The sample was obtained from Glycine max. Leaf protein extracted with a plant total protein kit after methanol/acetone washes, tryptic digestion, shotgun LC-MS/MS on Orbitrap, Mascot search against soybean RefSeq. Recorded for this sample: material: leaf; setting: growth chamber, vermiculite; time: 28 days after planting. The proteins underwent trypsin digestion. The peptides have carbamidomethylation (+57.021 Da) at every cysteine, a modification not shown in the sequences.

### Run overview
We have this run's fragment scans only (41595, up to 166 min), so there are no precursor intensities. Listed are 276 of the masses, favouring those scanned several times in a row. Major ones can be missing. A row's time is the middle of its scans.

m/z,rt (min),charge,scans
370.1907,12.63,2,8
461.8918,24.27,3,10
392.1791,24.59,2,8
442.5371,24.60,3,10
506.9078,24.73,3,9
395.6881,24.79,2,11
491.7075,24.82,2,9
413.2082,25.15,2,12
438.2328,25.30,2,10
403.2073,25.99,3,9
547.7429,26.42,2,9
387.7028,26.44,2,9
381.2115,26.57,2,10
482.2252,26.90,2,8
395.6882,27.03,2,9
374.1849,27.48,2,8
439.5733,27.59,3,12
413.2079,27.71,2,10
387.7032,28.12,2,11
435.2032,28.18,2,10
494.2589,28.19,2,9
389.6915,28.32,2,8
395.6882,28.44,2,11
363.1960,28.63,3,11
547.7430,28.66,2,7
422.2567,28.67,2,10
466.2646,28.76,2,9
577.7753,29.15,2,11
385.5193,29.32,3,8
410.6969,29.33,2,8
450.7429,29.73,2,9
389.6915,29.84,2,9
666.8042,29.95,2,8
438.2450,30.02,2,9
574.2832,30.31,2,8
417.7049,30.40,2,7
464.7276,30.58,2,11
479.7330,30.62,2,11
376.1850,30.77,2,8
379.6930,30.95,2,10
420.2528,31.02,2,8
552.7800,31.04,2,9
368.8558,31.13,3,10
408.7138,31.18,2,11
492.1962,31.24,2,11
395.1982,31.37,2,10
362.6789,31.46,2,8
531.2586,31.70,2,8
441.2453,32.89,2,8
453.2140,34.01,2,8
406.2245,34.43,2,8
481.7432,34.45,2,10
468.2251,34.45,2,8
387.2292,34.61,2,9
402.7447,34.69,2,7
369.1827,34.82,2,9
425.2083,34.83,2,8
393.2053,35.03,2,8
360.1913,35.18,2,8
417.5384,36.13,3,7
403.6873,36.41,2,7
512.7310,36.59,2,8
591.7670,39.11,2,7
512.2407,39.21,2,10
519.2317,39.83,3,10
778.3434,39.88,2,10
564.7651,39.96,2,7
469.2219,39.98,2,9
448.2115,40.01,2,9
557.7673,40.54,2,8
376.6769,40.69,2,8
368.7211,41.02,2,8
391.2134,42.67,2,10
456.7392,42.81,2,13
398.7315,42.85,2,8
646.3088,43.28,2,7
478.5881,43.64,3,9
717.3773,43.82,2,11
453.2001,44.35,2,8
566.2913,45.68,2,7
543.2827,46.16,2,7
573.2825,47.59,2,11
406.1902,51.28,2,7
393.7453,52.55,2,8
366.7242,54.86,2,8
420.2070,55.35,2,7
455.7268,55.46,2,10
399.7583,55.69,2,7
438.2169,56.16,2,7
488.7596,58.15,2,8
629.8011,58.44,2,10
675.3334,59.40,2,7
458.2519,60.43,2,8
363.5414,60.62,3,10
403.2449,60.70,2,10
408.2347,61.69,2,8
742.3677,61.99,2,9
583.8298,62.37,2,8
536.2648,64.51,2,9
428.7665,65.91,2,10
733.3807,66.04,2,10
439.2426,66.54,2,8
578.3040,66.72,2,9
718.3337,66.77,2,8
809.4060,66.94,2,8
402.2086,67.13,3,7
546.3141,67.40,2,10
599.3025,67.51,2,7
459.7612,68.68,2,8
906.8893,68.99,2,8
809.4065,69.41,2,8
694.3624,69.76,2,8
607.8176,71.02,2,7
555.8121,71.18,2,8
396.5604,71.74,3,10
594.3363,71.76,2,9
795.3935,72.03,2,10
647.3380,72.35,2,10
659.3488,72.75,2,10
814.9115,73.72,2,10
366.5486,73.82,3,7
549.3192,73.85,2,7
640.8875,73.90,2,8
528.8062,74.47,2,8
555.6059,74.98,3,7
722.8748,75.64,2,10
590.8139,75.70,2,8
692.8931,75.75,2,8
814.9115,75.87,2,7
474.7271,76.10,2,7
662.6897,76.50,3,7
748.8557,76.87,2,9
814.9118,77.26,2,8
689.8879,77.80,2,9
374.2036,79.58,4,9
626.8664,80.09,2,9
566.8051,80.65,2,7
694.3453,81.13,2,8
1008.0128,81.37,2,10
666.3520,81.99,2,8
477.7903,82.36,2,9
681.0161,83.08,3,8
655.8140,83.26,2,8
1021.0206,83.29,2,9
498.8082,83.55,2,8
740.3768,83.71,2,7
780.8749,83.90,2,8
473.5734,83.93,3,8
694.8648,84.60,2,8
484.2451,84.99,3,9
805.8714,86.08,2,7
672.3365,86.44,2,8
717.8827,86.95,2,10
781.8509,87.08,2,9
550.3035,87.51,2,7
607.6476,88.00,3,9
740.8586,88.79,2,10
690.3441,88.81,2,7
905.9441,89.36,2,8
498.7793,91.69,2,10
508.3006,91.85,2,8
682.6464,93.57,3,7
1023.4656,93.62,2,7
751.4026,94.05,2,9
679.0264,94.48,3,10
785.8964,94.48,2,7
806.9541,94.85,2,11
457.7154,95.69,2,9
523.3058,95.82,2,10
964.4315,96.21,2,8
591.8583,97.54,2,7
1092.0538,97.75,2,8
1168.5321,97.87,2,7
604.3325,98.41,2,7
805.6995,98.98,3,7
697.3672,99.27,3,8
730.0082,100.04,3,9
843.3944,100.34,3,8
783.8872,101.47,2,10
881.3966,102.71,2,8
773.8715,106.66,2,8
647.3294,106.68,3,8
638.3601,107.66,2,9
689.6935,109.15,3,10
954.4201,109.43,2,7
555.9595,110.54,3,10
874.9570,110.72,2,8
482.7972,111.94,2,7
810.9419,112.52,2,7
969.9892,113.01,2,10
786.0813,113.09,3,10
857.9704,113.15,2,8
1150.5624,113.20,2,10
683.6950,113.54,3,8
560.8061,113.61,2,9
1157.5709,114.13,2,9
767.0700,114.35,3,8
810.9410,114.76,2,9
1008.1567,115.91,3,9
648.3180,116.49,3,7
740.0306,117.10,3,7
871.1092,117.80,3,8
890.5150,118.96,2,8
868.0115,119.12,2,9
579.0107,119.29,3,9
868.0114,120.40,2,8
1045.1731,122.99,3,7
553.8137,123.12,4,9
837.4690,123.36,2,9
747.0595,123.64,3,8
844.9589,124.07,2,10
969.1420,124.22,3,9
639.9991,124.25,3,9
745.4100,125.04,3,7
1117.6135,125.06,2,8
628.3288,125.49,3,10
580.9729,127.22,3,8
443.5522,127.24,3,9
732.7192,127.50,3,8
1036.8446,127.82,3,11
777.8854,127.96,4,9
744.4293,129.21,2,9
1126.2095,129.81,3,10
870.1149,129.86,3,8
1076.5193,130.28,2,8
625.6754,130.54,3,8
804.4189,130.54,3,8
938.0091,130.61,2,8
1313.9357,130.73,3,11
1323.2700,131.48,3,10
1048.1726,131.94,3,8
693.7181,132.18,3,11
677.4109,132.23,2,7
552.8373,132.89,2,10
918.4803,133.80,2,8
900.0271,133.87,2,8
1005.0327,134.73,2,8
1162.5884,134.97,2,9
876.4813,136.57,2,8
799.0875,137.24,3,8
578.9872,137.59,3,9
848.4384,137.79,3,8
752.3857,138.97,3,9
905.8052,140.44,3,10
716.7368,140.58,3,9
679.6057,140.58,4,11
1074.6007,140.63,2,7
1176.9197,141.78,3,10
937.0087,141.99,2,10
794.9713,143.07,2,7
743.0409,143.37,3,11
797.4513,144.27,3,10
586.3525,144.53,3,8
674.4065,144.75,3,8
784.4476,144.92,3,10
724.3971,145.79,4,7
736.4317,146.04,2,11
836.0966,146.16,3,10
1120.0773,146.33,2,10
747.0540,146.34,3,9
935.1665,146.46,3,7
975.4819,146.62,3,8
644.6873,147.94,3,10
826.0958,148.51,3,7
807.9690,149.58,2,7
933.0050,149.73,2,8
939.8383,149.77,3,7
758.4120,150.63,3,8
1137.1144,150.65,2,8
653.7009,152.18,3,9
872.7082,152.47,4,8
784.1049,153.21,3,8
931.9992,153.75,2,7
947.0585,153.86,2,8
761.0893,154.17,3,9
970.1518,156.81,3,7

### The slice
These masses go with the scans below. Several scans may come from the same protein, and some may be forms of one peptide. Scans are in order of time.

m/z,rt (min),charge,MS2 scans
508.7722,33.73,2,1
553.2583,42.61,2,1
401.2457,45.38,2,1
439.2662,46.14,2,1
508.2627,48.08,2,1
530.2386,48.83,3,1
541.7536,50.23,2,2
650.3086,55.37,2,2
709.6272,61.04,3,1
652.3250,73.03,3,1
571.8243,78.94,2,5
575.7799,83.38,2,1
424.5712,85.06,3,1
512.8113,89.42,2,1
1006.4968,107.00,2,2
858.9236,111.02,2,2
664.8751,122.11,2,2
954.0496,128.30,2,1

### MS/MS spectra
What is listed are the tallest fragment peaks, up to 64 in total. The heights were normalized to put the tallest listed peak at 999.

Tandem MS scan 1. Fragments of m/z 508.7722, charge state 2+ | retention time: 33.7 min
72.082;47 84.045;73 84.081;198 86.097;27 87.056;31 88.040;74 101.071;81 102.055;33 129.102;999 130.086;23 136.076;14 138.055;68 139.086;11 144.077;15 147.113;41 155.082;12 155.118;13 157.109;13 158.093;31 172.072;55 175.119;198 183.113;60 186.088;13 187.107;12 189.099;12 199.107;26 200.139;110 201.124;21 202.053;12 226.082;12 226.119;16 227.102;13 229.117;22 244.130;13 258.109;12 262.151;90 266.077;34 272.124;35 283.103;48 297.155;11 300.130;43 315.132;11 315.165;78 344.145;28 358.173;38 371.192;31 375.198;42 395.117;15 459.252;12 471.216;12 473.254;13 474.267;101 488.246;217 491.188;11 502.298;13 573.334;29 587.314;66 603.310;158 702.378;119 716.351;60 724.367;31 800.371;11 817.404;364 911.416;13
Explained peaks: y1 +R 175.12 | y3 +AE 375.20 | y4 +V 474.27 | y5 +E 603.31 | y6 +V 702.38 | y7 +D 817.40 | y8(2+) +K 473.25 | b2 +AK 200.14 | b3 +D 315.17 | y1-H2O 157.11 | y1-NH3 158.09 | y3-NH3 358.17 | y7-NH3 800.37 | b2-NH3 183.11 | b3-H2O 297.16 | b4-NH3(2+) 199.11 | int(DVE) 344.15 | Imm-V 72.08 | Imm-E-H2O 84.05 | Imm-K-NH3 84.08 | Imm-D 88.04 | Imm-E 102.06
Shortlist:
- AKDVEVAER (99%)
Protein: Uncharacterized protein (PIP2-13, A0A0R0I4T4)

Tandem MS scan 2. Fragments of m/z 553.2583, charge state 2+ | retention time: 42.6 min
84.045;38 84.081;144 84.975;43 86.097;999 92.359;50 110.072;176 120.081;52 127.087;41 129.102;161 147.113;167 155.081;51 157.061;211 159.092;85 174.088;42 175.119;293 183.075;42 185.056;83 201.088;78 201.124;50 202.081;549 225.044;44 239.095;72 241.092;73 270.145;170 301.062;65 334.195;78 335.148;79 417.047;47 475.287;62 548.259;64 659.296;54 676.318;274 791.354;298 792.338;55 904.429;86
Explained peaks: y1 +R 175.12 | y2 +C 335.15 | y4 +NV 548.26 | y5 +Q 676.32 | y6 +D 791.35 | y7 +L 904.43 | b2 +SN 202.08 | y5-NH3 659.30 | b2-NH3 185.06 | a2 174.09 | Imm-Q-NH3 84.05 | Imm-L/I 86.10
Shortlist:
- SNLDQNVCR (99%)
Protein: Uncharacterized protein (LOC100810101, I1M9Z5)

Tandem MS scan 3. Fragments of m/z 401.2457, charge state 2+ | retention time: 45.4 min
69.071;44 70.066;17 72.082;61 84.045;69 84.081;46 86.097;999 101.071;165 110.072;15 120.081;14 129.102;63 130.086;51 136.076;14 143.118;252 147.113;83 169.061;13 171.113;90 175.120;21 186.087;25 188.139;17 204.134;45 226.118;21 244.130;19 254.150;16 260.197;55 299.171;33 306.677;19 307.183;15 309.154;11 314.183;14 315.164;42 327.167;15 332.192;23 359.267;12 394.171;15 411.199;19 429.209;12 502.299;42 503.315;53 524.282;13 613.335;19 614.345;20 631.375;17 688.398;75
Explained peaks: y1 +K 147.11 | y2 +I 260.20 | y3 +V 359.27 | y5 +GS 503.32 | y6 +Q 631.38 | y7 +G 688.40 | b2 +IG 171.11 | b3 +Q 299.17 | y1-H2O 129.10 | y1-NH3 130.09 | y6-NH3 614.35 | y6-H2O(2+) 307.18 | b6-H2O 524.28 | a2 143.12 | int(GQ) 186.09 | int(GSV-H2O) 226.12 | int(GSV) 244.13 | Imm-V 72.08 | Imm-Q-NH3 84.05 | Imm-K-NH3 84.08 | Imm-L/I 86.10 | Imm-Q 101.07
Shortlist:
- IGQGSVIK (98%)
Protein: peptidylprolyl isomerase (LOC100500283, A0A0R0FWT8)

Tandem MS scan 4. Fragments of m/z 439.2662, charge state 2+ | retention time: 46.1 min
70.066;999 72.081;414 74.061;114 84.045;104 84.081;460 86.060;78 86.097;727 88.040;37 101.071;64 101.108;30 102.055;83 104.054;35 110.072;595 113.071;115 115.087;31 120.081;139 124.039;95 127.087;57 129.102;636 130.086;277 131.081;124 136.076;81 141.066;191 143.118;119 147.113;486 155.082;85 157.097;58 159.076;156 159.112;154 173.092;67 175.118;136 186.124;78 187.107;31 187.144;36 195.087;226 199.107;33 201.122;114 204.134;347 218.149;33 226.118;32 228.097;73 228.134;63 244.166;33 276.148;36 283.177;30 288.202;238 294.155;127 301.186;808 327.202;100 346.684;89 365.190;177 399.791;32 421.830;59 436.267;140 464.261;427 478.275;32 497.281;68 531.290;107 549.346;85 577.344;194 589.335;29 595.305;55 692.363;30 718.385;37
Explained peaks: y1 +K 147.11 | y2 +G 204.13 | y3 +P 301.19 | b2 +HG 195.09 | b3 +V 294.16 | b4 +A 365.19 | b5 +V 464.26 | b6 +I 577.34 | y1-H2O 129.10 | y1-NH3 130.09 | y2-H2O 186.12 | y2-NH3 187.11 | y3-H2O 283.18 | b3-H2O 276.15 | a5 436.27 | a6 549.35 | int(PG-CO) 127.09 | int(PG) 155.08 | int(GV) 157.10 | int(GVA) 228.13 | int(GVAV) 327.20 | Imm-P 70.07 | Imm-V 72.08 | Imm-K-NH3 84.08 | Imm-L/I 86.10 | Imm-K 101.11 | Imm-H 110.07
Shortlist:
- HGVAVIPGK (99%)
Protein: Aminotransferase class I/classII large domain-containing protein (LOC100776219, I1M5N9)

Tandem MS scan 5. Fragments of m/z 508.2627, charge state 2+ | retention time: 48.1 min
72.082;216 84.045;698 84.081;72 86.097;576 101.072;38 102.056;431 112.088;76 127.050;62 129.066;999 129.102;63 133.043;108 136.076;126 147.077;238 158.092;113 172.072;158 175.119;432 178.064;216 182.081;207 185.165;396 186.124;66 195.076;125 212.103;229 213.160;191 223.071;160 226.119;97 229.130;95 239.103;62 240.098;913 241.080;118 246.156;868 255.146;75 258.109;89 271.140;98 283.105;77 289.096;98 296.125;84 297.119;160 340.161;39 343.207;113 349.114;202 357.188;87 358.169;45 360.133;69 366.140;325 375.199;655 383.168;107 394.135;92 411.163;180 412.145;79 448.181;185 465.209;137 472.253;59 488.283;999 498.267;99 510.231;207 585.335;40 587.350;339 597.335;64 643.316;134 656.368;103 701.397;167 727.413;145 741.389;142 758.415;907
Explained peaks: y1 +R 175.12 | y2 +A 246.16 | y3 +E 375.20 | y4 +L 488.28 | y5 +V 587.35 | y6 +N 701.40 | y7 +G 758.42 | b2 +EQ 258.11 | y1-NH3 158.09 | y2-NH3 229.13 | y3-H2O 357.19 | y3-NH3 358.17 | y7-NH3 741.39 | b2-H2O 240.10 | b2-NH3 241.08 | b3-H2O 297.12 | b4-H2O 411.16 | b4-NH3 412.15 | b5-H2O 510.23 | a1 102.06 | int(GN) 172.07 | int(VL-CO) 185.17 | int(VL) 213.16 | int(GNV) 271.14 | Imm-V 72.08 | Imm-E-H2O 84.05 | Imm-L/I 86.10 | Imm-Q 101.07 | Imm-R-NH3 112.09
Shortlist:
- EQGNVLEAR (99%)
Protein: RRM domain-containing protein (LOC100786275, A0A0R4J485)

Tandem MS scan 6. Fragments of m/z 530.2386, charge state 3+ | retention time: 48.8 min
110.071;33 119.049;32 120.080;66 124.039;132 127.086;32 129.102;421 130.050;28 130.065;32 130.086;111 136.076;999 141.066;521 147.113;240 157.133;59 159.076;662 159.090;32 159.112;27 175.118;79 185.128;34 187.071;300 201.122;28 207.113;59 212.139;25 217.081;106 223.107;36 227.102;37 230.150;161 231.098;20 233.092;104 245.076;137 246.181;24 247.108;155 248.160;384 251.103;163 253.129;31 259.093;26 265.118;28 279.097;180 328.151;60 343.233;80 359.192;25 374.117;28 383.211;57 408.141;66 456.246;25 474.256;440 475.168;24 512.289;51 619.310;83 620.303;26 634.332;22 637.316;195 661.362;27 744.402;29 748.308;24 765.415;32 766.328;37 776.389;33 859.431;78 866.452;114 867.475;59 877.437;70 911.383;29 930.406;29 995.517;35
Explained peaks: y1 +K 147.11 | y2 +T 248.16 | y4 +PE 474.26 | y5 +Y 637.32 | y6 +K 765.42 | y6(2+) 383.21 | y7 +T 866.45 | y8 +E 995.52 | b2 +GE 187.07 | y1-H2O 129.10 | y1-NH3 130.09 | y2-H2O 230.15 | y3-H2O 359.19 | y4-H2O 456.25 | y5-H2O 619.31 | a2 159.08 | int(DE-CO) 217.08 | int(PE) 227.10 | int(ET) 231.10 | int(DE) 245.08 | int(YD-CO) 251.10 | int(EE) 259.09 | int(YD) 279.10 | int(PET) 328.15 | int(DEE) 374.12 | int(EYD) 408.14 | int(DEET) 475.17 | Imm-Y 136.08
Shortlist:
- GEYDEETKYPETK (99%)
Protein: Vacuolar protein sorting-associated protein 29 (LOC100306173, C6SYA3)

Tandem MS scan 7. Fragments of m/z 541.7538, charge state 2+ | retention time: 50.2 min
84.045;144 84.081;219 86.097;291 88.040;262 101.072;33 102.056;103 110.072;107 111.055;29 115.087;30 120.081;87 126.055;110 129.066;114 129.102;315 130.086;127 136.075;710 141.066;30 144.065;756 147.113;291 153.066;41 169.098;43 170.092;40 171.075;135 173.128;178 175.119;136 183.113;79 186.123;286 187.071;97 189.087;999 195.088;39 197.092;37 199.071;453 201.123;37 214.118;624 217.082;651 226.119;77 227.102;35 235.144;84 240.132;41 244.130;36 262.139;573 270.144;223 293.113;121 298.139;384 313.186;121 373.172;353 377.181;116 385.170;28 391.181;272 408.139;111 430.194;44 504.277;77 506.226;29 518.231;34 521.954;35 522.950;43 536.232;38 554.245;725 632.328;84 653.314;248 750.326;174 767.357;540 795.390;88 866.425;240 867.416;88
Explained peaks: y1 +K 147.11 | y2 +D 262.14 | y3 +E 391.18 | y4 +Y 554.25 | y5 +V 653.31 | y6 +N 767.36 | y7 +V 866.43 | b2 +DT 217.08 | b4 +VN 430.19 | y1-H2O 129.10 | y1-NH3 130.09 | y2-H2O 244.13 | y3-H2O 373.17 | y4-H2O 536.23 | y6-NH3 750.33 | b2-H2O 199.07 | b3-H2O 298.14 | a1 88.04 | a2 189.09 | int(TV-CO) 173.13 | int(TV-H2O) 183.11 | int(VN-CO) 186.12 | int(TV) 201.12 | int(VN) 214.12 | int(YE) 293.11 | int(VNV) 313.19 | int(NVY) 377.18 | int(YED) 408.14 | int(NVYE) 506.23 | Imm-E-H2O 84.05 | Imm-K-NH3 84.08 | Imm-E 102.06 | Imm-Y 136.08
Shortlist:
- DTVNVYEDK (99%)
Protein: Rhodanese domain-containing protein (LOC100786123, I1MY98)

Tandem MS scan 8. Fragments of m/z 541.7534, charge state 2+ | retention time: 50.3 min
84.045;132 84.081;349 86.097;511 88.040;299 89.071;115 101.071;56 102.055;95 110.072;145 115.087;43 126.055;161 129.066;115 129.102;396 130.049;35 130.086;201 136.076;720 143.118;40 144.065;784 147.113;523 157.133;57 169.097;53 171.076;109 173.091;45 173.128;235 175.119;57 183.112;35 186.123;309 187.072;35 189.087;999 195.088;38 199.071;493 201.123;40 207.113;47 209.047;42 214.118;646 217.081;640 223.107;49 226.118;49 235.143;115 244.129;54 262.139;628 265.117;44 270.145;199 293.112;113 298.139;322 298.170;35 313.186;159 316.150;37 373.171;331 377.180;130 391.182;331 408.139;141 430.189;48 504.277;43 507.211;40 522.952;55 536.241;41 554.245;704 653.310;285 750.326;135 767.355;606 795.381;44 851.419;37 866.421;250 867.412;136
The same precursor as scan 7 and at about the same time. Recurring here: scan 7's b4, y1, y2, y3, y4, y5, y6 and y7.
Explained peaks: y1 +K 147.11 | y2 +D 262.14 | y3 +E 391.18 | y4 +Y 554.25 | y5 +V 653.31 | y6 +N 767.36 | y7 +V 866.42 | b2 +DT 217.08 | b3 +V 316.15 | b4 +N 430.19 | y1-H2O 129.10 | y1-NH3 130.09 | y2-H2O 244.13 | y3-H2O 373.17 | y6-NH3 750.33 | b2-H2O 199.07 | b3-H2O 298.14 | a1 88.04 | a2 189.09 | int(TV-CO) 173.13 | int(TV-H2O) 183.11 | int(VN-CO) 186.12 | int(TV) 201.12 | int(VN) 214.12 | int(YE-CO) 265.12 | int(YE) 293.11 | int(VNV) 313.19 | int(NVY) 377.18 | int(YED) 408.14 | int(VYED) 507.21 | Imm-E-H2O 84.05 | Imm-K-NH3 84.08 | Imm-E 102.06 | Imm-Y 136.08
Shortlist:
- DTVNVYEDK (99%)
Protein: Rhodanese domain-containing protein (LOC100786123, I1MY98)

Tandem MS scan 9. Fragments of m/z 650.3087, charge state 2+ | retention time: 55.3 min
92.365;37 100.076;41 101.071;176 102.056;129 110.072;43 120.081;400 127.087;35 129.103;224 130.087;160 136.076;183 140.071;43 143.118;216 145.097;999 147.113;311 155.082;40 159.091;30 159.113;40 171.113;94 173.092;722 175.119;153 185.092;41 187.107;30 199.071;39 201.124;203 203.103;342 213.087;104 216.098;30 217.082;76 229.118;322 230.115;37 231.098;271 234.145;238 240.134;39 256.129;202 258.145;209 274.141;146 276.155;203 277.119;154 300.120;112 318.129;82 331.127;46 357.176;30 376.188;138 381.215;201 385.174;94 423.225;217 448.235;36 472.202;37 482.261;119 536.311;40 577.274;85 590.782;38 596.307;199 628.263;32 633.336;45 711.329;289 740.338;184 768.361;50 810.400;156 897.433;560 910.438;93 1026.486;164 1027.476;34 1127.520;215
Explained peaks: y1 +K 147.11 | y2 +S 234.15 | y3 +F 381.22 | y4 +T 482.26 | y5 +N 596.31 | y6 +D 711.33 | y7 +V 810.40 | y8 +S 897.43 | y9 +E 1026.49 | y10 +T 1127.52 | b2 +TA 173.09 | b3 +T 274.14 | y1-H2O 129.10 | y1-NH3 130.09 | y11-H2O(2+) 590.78 | b2-H2O 155.08 | b3-H2O 256.13 | b4-H2O 385.17 | b5-H2O 472.20 | a2 145.10 | int(SV-CO) 159.11 | int(SV) 187.11 | int(ES-H2O) 199.07 | int(TE-CO) 203.10 | int(TE-H2O) 213.09 | int(NT) 216.10 | int(ES) 217.08 | int(TE) 231.10 | int(TES-H2O) 300.12 | int(TES) 318.13 | int(DNT) 331.13 | Imm-E 102.06 | Imm-F 120.08
Shortlist:
- TATESVDNTFSK (99%)
Protein: a variant or close relative of Rhodanese domain-containing protein (LOC100786123, I1MY98)

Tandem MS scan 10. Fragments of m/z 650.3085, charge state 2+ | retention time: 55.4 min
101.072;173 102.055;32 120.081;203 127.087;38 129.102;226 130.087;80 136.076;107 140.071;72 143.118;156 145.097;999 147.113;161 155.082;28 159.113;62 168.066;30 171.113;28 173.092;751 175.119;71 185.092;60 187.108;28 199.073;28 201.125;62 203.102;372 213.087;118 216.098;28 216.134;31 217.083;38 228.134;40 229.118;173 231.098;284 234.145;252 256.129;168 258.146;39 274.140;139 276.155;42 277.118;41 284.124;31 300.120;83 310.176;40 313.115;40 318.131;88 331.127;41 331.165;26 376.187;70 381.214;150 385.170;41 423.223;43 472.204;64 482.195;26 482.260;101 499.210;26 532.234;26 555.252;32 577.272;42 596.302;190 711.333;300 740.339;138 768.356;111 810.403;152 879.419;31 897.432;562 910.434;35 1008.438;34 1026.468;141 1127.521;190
The same precursor as scan 9 and at about the same time. Recurring here: that scan's y3, y4, y5, y6, y7, y8, y9 and y10.
Explained peaks: y1 +K 147.11 | y2 +S 234.15 | y3 +F 381.21 | y4 +T 482.26 | y5 +N 596.30 | y6 +D 711.33 | y7 +V 810.40 | y8 +S 897.43 | y9 +E 1026.47 | y10 +T 1127.52 | b2 +TA 173.09 | b3 +T 274.14 | y1-H2O 129.10 | y1-NH3 130.09 | y2-H2O 216.13 | y8-H2O 879.42 | b2-H2O 155.08 | b3-H2O 256.13 | b4-H2O 385.17 | b5-H2O 472.20 | a2 145.10 | int(SV-CO) 159.11 | int(SV) 187.11 | int(ES-H2O) 199.07 | int(TE-CO) 203.10 | int(TE-H2O) 213.09 | int(NT) 216.10 | int(ES) 217.08 | int(TE) 231.10 | int(TES-H2O) 300.12 | int(DNT-H2O) 313.12 | int(TES) 318.13 | int(DNT) 331.13 | Imm-E 102.06 | Imm-F 120.08
Shortlist:
- TATESVDNTFSK (99%)
Protein: a variant or close relative of Rhodanese domain-containing protein (LOC100786123, I1MY98)

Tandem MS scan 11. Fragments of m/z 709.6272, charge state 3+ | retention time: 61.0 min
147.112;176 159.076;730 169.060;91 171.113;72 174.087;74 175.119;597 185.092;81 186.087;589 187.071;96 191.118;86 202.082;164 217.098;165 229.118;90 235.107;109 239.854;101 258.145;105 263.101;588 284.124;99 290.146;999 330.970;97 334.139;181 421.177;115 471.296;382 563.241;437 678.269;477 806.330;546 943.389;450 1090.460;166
Explained peaks: y1 +R 175.12 | y2 +D 290.15 | y5 +SAD 563.24 | y6 +D 678.27 | y7 +Q 806.33 | y8 +H 943.39 | y9 +F 1090.46 | b2 +SA 159.08 | b4 +FD 421.18 | int(NS-CO) 174.09 | int(DA) 187.07 | int(NS) 202.08 | int(FD-CO) 235.11 | int(FD) 263.10 | int(AFD) 334.14
Shortlist:
- SAFDAETNSNFHQDSADDR (99%)
Protein: Uncharacterized protein (LOC100810101, I1M9Z5)

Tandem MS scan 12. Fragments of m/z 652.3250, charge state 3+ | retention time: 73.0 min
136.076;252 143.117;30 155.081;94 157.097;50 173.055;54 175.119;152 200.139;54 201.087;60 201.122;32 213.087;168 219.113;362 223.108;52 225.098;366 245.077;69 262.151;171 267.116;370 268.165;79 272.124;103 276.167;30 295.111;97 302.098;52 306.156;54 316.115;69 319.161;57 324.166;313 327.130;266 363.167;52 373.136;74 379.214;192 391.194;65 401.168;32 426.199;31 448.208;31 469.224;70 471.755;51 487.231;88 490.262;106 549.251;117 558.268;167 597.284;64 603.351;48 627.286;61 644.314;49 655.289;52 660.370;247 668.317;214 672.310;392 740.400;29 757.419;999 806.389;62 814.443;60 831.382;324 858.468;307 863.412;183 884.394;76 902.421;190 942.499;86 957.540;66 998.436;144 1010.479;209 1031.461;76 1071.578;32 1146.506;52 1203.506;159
Explained peaks: y1 +R 175.12 | y2 +S 262.15 | y3 +E 391.19 | y4 +V 490.26 | y5 +I 603.35 | y6 +G 660.37 | y7 +P 757.42 | y7(2+) 379.21 | y8 +T 858.47 | y9 +V 957.54 | y10 +N 1071.58 | b2 +SH 225.10 | b3 +V 324.17 | b4 +Y 487.23 | b5 +A 558.27 | b6 +N 672.31 | b8 +PD 884.39 | b9 +N 998.44 | b10(2+) +V 549.25 | y7-NH3 740.40 | b3-H2O 306.16 | b4-H2O 469.22 | b6-NH3 655.29 | a6 644.31 | int(PG) 155.08 | int(VT) 201.12 | int(PD) 213.09 | int(PGI) 268.17 | int(NPD) 327.13 | int(PDNV) 426.20 | Imm-Y 136.08
Shortlist:
- SHVYANPDNVTPGIVESR (99%)
Protein: Uncharacterized protein (LOC100789725, A0A0R0JZ89)
Probable second peptide in the scan: VGDEAYAQYMR, charge 2, m/z 651.79; its peaks: b2 157.10 | b3 272.12 | b4 401.17 | y4 597.28 | y5 668.32 | y6 831.38 | y7 902.42 | y8 1031.46 | y10 1203.51

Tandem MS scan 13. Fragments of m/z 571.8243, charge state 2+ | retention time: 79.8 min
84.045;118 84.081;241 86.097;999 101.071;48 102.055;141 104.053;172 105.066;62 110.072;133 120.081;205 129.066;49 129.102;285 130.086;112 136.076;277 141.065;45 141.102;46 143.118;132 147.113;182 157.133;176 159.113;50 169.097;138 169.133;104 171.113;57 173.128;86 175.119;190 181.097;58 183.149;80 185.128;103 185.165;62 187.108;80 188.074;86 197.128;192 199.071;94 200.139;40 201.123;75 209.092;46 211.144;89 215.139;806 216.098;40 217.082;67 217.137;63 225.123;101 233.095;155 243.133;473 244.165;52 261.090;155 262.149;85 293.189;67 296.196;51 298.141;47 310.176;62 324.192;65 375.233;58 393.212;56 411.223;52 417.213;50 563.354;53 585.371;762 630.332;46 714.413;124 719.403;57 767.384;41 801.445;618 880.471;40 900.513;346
Explained peaks: y1 +R 175.12 | y2 +S 262.15 | y3 +I 375.23 | y5 +PL 585.37 | y5(2+) 293.19 | y6 +E 714.41 | y7 +S 801.45 | y8 +V 900.51 | b2 +EL 243.13 | b2-H2O 225.12 | b3-H2O 324.19 | b4-H2O 411.22 | a1 102.06 | a2 215.14 | int(VS-CO) 159.11 | int(VS-H2O) 169.10 | int(IS-CO) 173.13 | int(PL-CO) 183.15 | int(VS) 187.11 | int(SE-H2O) 199.07 | int(IS) 201.12 | int(PL) 211.14 | int(SE) 217.08 | Imm-E-H2O 84.05 | Imm-L/I 86.10
Shortlist:
- ELVSEPLISR (99%)
Protein: Aminotransferase class I/classII large domain-containing protein (LOC100776219, I1M5N9)

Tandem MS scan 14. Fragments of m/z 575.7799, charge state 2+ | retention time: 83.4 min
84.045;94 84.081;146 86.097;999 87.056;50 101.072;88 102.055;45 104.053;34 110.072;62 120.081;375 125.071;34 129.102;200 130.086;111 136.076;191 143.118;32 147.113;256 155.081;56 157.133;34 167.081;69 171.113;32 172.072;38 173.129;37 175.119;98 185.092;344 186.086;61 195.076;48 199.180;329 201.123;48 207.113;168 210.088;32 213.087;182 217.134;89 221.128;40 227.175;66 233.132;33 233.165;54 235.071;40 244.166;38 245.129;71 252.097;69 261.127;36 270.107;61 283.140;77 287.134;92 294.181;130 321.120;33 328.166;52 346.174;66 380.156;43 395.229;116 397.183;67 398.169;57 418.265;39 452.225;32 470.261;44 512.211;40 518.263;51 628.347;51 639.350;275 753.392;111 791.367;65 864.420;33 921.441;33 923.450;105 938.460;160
Explained peaks: y1 +K 147.11 | y2 +F 294.18 | y3 +T 395.23 | y5 +PF 639.35 | y6 +N 753.39 | y9(2+) +PGQ 518.26 | b2 +DP 213.09 | b3 +G 270.11 | b4 +Q 398.17 | b5 +N 512.21 | y1-H2O 129.10 | y1-NH3 130.09 | y7-NH3 864.42 | y8-NH3 921.44 | b2-H2O 195.08 | b3-H2O 252.10 | b4-H2O 380.16 | a2 185.09 | int(PGQ) 283.14 | int(PFT-H2O) 328.17 | int(PFT) 346.17 | int(PGQN) 397.18 | Imm-Q-NH3 84.05 | Imm-K-NH3 84.08 | Imm-N 87.06 | Imm-Q 101.07 | Imm-F 120.08
Shortlist:
- DPGQNPFTFK (99%)
Protein: peptidylprolyl isomerase (LOC100500283, A0A0R0FWT8)

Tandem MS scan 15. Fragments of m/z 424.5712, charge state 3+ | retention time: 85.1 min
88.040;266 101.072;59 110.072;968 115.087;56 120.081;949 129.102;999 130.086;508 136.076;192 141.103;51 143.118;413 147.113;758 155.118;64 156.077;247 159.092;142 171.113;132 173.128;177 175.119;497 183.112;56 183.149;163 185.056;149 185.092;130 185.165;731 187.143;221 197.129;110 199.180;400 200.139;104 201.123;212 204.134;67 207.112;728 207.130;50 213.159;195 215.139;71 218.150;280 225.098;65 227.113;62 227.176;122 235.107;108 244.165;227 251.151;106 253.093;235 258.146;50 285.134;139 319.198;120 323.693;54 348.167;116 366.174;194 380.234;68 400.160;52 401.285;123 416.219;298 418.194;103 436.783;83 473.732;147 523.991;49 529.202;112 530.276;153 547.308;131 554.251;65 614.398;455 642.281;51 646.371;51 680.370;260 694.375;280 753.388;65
Explained peaks: y1 +K 147.11 | y2 +A 218.15 | y3 +T 319.20 | y5 +EV 547.31 | y6 +F 694.38 | y7(2+) +H 416.22 | y8(2+) +D 473.73 | y9(2+) +L 530.28 | b2 +VL 213.16 | y1-H2O 129.10 | y1-NH3 130.09 | y2-H2O 200.14 | y2-NH3 201.12 | a2 185.17 | int(LL-CO) 199.18 | int(DH-CO) 225.10 | int(LL) 227.18 | int(DH) 253.09 | int(HF) 285.13 | int(LDH) 366.17 | int(DHF) 400.16 | int(DHFE) 529.20 | Imm-D 88.04 | Imm-H 110.07 | Imm-F 120.08
Shortlist:
- VLLDHFEVTAK (99%)
Protein: Uncharacterized protein (LOC100810101, I1M9Z5)

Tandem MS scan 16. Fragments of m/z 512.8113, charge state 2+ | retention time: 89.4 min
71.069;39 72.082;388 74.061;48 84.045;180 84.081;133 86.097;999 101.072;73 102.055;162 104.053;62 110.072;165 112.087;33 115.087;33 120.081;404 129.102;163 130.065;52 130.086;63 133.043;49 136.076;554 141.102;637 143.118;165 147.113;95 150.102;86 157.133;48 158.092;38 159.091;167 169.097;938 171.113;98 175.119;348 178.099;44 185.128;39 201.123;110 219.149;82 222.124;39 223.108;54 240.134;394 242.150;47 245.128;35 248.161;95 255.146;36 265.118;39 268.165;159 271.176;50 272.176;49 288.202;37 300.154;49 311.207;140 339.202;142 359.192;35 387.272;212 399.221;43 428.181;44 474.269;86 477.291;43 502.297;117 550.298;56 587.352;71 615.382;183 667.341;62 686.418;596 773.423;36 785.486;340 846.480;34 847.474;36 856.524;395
Explained peaks: y1 +R 175.12 | y2 +L 288.20 | y3 +V 387.27 | y4 +D 502.30 | y5 +I 615.38 | y6 +A 686.42 | y7 +V 785.49 | y8 +A 856.52 | y9(2+) +P 477.29 | b2 +AP 169.10 | b3 +A 240.13 | b4 +V 339.20 | y1-NH3 158.09 | y2-NH3 271.18 | b3-H2O 222.12 | a2 141.10 | a4 311.21 | int(AV-CO) 143.12 | int(AI-CO) 157.13 | int(AV) 171.11 | int(AI) 185.13 | int(AVA) 242.15 | int(PAV) 268.17 | int(AID) 300.15 | int(VAID) 399.22 | Imm-V 72.08 | Imm-L/I 86.10 | Imm-R-NH3 112.09
Shortlist:
- APAVAIDVLR (99%)
Protein: Rhodanese domain-containing protein (LOC100786123, I1MY98)

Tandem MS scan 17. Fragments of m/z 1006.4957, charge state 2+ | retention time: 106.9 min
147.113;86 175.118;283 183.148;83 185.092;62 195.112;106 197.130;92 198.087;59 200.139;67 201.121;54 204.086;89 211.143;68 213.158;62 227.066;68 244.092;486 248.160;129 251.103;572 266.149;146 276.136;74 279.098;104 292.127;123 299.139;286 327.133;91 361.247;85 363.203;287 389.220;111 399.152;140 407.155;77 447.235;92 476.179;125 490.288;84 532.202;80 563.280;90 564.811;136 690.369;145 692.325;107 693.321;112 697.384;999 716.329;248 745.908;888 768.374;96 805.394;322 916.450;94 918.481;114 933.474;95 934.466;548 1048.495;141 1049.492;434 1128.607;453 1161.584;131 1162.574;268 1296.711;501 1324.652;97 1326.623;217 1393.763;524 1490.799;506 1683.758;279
Explained peaks: y1 +K 147.11 | y2 +T 248.16 | y3 +L 361.25 | y4 +E 490.29 | y6 +AE 690.37 | y7 +D 805.39 | y8 +I 918.48 | y10 +PL 1128.61 | y10(2+) 564.81 | y12 +PA 1296.71 | y13 +P 1393.76 | y13(2+) 697.38 | y14 +P 1490.80 | y14(2+) 745.91 | b2 +DY 279.10 | b3 +Q 407.16 | a2 251.10 | int(PL-CO) 183.15 | int(PP) 195.11 | int(PL) 211.14 | int(QD) 244.09 | int(PPA) 266.15 | int(YQ) 292.13 | int(PPPA) 363.20
Shortlist:
- DYQDPPPAPLIDAEELTK (99%)
Protein: Uncharacterized protein (PIP2-13, A0A0R0I4T4)

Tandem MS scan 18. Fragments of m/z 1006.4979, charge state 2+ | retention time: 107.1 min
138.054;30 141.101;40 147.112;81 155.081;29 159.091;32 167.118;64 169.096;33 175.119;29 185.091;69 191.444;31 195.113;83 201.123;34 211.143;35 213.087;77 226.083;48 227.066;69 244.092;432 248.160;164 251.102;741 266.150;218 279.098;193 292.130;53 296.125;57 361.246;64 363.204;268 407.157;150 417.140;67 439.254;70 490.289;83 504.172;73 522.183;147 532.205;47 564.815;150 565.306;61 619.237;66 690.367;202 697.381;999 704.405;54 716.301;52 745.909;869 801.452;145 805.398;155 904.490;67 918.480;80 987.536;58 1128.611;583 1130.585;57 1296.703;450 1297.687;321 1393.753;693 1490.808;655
Same precursor as scan 17 and at about the same time. Recurring here: that scan's y8, y10, y10(2+), y12, y13, y13(2+), y14 and y14(2+).
Explained peaks: y1 +K 147.11 | y2 +T 248.16 | y3 +L 361.25 | y4 +E 490.29 | y6 +AE 690.37 | y7 +D 805.40 | y8 +I 918.48 | y10 +PL 1128.61 | y10(2+) 564.82 | y12 +PA 1296.70 | y13 +P 1393.75 | y13(2+) 697.38 | y14 +P 1490.81 | y14(2+) 745.91 | b2 +DY 279.10 | b3 +Q 407.16 | b4 +D 522.18 | b5 +P 619.24 | b4-H2O 504.17 | a2 251.10 | int(PA-CO) 141.10 | int(PP-CO) 167.12 | int(PA) 169.10 | int(DP-CO) 185.09 | int(PP) 195.11 | int(PL) 211.14 | int(DP) 213.09 | int(QD) 244.09 | int(PPA) 266.15 | int(YQ) 292.13 | int(PPPA) 363.20 | int(PLID) 439.25
Shortlist:
- DYQDPPPAPLIDAEELTK (99%)
Protein: Uncharacterized protein (PIP2-13, A0A0R0I4T4)

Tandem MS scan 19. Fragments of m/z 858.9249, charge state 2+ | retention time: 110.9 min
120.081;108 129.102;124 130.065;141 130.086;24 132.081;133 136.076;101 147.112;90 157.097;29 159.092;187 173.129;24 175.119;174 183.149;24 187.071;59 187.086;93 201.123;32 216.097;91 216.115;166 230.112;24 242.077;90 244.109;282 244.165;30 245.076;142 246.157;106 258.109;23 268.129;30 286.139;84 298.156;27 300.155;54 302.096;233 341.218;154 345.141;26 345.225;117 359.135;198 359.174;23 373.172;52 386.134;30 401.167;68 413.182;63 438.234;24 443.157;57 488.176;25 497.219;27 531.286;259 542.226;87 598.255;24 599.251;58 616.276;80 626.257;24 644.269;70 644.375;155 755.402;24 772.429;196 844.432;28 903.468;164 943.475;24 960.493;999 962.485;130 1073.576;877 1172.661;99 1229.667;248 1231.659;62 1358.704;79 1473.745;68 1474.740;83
Explained peaks: y1 +R 175.12 | y2 +A 246.16 | y3 +V 345.23 | y5 +GE 531.29 | y6 +I 644.38 | y7 +Q 772.43 | y8 +M 903.47 | y9 +G 960.49 | y10 +L 1073.58 | y11 +V 1172.66 | y12 +G 1229.67 | y13 +E 1358.70 | y14 +D 1473.75 | b2 +GW 244.11 | b3 +D 359.14 | b4 +E 488.18 | b6 +GV 644.27 | y7-NH3 755.40 | y9-NH3 943.48 | b6-H2O 626.26 | a2 216.12 | a6 616.28 | int(GV-CO) 129.10 | int(GV) 157.10 | int(EG) 187.07 | int(DE) 245.08 | int(EGV-H2O) 268.13 | int(EGV) 286.14 | int(IGE) 300.16 | int(DEG) 302.10 | int(DEGV) 401.17 | Imm-W 159.09 | y14 13C 1474.74
Shortlist:
- GWDEGVLGMQIGEVAR (99%)
Protein: peptidylprolyl isomerase (LOC100500283, A0A0R0FWT8)

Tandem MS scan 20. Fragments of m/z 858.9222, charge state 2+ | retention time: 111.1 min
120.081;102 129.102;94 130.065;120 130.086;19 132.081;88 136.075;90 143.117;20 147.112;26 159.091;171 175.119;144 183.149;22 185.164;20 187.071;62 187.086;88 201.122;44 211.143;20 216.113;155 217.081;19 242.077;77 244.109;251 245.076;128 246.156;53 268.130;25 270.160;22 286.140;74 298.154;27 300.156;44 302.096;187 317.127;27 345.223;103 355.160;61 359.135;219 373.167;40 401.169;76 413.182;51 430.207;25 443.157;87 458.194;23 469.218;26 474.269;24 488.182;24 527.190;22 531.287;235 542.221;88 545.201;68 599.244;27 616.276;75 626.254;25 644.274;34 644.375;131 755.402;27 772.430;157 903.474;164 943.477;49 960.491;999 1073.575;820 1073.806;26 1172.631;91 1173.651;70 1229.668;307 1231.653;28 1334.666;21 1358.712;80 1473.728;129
Same precursor as scan 19 and at about the same time. The peaks in common include scan 19's y6, y7, y8, y9, y10, y12, y13 and y14.
Explained peaks: y1 +R 175.12 | y2 +A 246.16 | y3 +V 345.22 | y4 +E 474.27 | y5 +G 531.29 | y6 +I 644.38 | y7 +Q 772.43 | y8 +M 903.47 | y9 +G 960.49 | y10 +L 1073.58 | y11 +V 1172.63 | y12 +G 1229.67 | y13 +E 1358.71 | y14 +D 1473.73 | b2 +GW 244.11 | b3 +D 359.14 | b4 +E 488.18 | b5 +G 545.20 | b6 +V 644.27 | y7-NH3 755.40 | y9-NH3 943.48 | b5-H2O 527.19 | b6-H2O 626.25 | a2 216.11 | a6 616.28 | int(EG) 187.07 | int(DE-CO) 217.08 | int(DE) 245.08 | int(EGV-H2O) 268.13 | int(EGV) 286.14 | int(IGE) 300.16 | int(DEG) 302.10 | int(GMQ) 317.13 | int(DEGV) 401.17 | Imm-W 159.09
Shortlist:
- GWDEGVLGMQIGEVAR (99%)
Protein: peptidylprolyl isomerase (LOC100500283, A0A0R0FWT8)

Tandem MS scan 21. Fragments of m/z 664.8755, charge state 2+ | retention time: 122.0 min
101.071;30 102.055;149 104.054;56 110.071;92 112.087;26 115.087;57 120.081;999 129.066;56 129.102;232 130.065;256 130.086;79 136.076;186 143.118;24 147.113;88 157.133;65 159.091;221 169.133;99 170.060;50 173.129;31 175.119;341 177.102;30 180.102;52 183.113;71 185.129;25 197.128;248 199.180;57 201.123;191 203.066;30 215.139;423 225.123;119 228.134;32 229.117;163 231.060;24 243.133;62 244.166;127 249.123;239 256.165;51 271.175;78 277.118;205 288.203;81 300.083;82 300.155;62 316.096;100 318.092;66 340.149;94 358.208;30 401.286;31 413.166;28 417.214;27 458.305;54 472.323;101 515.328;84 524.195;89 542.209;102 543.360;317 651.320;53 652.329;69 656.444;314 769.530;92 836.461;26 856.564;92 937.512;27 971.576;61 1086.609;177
Explained peaks: y1 +R 175.12 | y2 +I 288.20 | y3 +I 401.29 | y4 +A 472.32 | y5 +A 543.36 | y6 +I 656.44 | y7 +L 769.53 | y8 +S 856.56 | y9 +D 971.58 | y10 +D 1086.61 | b2 +EL 243.13 | y2-NH3 271.18 | b2-H2O 225.12 | b3-H2O 340.15 | b5-H2O 542.21 | a1 102.06 | a2 215.14 | int(IAA) 256.17 | int(DDS-H2O) 300.08 | int(DDS) 318.09 | Imm-R-NH3 112.09
Shortlist:
- ELDDSLIAAIIR (99%)
Protein: Rhodanese domain-containing protein (LOC100786123, I1MY98)

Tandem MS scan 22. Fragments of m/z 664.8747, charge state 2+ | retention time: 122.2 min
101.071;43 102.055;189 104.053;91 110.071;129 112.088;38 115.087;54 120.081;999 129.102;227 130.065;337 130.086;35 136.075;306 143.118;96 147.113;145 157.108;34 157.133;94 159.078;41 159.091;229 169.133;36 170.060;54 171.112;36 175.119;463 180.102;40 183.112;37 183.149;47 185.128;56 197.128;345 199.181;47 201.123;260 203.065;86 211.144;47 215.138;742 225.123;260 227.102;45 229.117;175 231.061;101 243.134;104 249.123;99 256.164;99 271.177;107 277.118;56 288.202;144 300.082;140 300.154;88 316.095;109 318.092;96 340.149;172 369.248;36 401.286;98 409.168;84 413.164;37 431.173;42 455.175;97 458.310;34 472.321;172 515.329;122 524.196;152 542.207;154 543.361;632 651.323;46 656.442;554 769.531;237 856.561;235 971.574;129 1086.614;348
The same precursor as scan 21 and at about the same time. Shared peaks include that scan's y2, y3, y4, y5, y6, y7, y8 and y10.
Explained peaks: y1 +R 175.12 | y2 +I 288.20 | y3 +I 401.29 | y4 +A 472.32 | y5 +A 543.36 | y6 +I 656.44 | y7 +L 769.53 | y8 +S 856.56 | y10 +DD 1086.61 | b2 +EL 243.13 | y1-H2O 157.11 | y2-NH3 271.18 | b2-H2O 225.12 | b3-H2O 340.15 | b4-H2O 455.18 | b5-H2O 542.21 | a1 102.06 | a2 215.14 | int(IA-CO) 157.13 | int(SL-H2O) 183.11 | int(IA) 185.13 | int(SL) 201.12 | int(DS) 203.07 | int(LD) 229.12 | int(DD) 231.06 | int(IAA) 256.16 | int(DDS-H2O) 300.08 | int(DDS) 318.09 | int(LIAA) 369.25 | Imm-R-NH3 112.09
Shortlist:
- ELDDSLIAAIIR (99%)
Protein: Rhodanese domain-containing protein (LOC100786123, I1MY98)

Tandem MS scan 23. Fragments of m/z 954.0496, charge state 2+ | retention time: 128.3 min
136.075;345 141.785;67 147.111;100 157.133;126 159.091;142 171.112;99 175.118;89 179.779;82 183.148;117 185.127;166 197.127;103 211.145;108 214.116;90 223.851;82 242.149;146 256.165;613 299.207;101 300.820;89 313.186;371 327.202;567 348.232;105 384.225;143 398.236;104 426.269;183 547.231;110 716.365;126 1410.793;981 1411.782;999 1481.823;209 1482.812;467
Explained peaks: y1 +R 175.12 | y13 1410.79 | y14 +A 1481.82 | b2 +AI 185.13 | b3 +A 256.17 | b4 +A 327.20 | b5 +V 426.27 | b15-H2O 1411.78 | a2 157.13 | a4 299.21 | int(AV) 171.11 | int(PL-CO) 183.15 | int(PL) 211.15 | int(AAV) 242.15 | int(AAVA) 313.19 | Imm-W 159.09
Shortlist:
- AIAAVAPTWAGPLPIVFGR (90%)
Protein: Uncharacterized protein (LOC100789725, A0A0R0JZ89)

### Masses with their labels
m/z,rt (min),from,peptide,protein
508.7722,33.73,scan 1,AKDVEVAER,PIP2-13
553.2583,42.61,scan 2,SNLDQNVCR,Uncharacterized protein (I1M9Z5)
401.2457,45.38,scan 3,IGQGSVIK,peptidylprolyl isomerase (A0A0R0FWT8)
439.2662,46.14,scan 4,HGVAVIPGK,Aminotransferase class I/classII large domain-containing protein (I1M5N9)
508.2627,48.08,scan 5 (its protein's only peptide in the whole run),EQGNVLEAR,RRM domain-containing protein (A0A0R4J485) (rests on one peptide)
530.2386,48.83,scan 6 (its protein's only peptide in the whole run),GEYDEETKYPETK,Vacuolar protein sorting-associated protein 29 (C6SYA3) (rests on one peptide)
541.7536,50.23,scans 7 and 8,DTVNVYEDK,Rhodanese domain-containing protein (I1MY98)
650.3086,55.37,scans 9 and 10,TATESVDNTFSK,a variant or close relative of Rhodanese domain-containing protein (I1MY98)
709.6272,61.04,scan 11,SAFDAETNSNFHQDSADDR,Uncharacterized protein (I1M9Z5)
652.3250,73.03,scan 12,SHVYANPDNVTPGIVESR,Uncharacterized protein (A0A0R0JZ89)
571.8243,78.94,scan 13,ELVSEPLISR,Aminotransferase class I/classII large domain-containing protein (I1M5N9)
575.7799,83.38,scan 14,DPGQNPFTFK,peptidylprolyl isomerase (A0A0R0FWT8)
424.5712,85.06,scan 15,VLLDHFEVTAK,Uncharacterized protein (I1M9Z5)
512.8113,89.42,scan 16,APAVAIDVLR,Rhodanese domain-containing protein (I1MY98)
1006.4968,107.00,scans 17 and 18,DYQDPPPAPLIDAEELTK,PIP2-13
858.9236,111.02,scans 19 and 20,GWDEGVLGMQIGEVAR,peptidylprolyl isomerase (A0A0R0FWT8)
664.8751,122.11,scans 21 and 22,ELDDSLIAAIIR,Rhodanese domain-containing protein (I1MY98)
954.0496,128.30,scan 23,AIAAVAPTWAGPLPIVFGR,Uncharacterized protein (A0A0R0JZ89)

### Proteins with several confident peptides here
- Scans 1, 17 and 18: 2 peptides of Uncharacterized protein (PIP2-13, A0A0R0I4T4). These scans cover residues 11-19 and 26-43 of its 296 residues.
- Scans 2, 11 and 15: 3 peptides of Uncharacterized protein (LOC100810101, I1M9Z5). These scans cover residues 278-296, 397-405 and 515-525 of its 581 residues.
- Scans 3, 14, 19 and 20: 3 peptides of peptidylprolyl isomerase (LOC100500283, A0A0R0FWT8). These scans cover residues 72-105 of its 140 residues.
- Scans 4 and 13: 2 peptides of Aminotransferase class I/classII large domain-containing protein (LOC100776219, I1M5N9). These scans cover residues 54-63 and 346-354 of its 395 residues.
- Scans 7, 8, 9, 10, 16, 21 and 22: 4 peptides of Rhodanese domain-containing protein (LOC100786123, I1MY98) or of its close relatives.
- Scans 12 and 23: 2 peptides of Uncharacterized protein (LOC100789725, A0A0R0JZ89). These scans cover residues 193-211 and 252-269 of its 373 residues.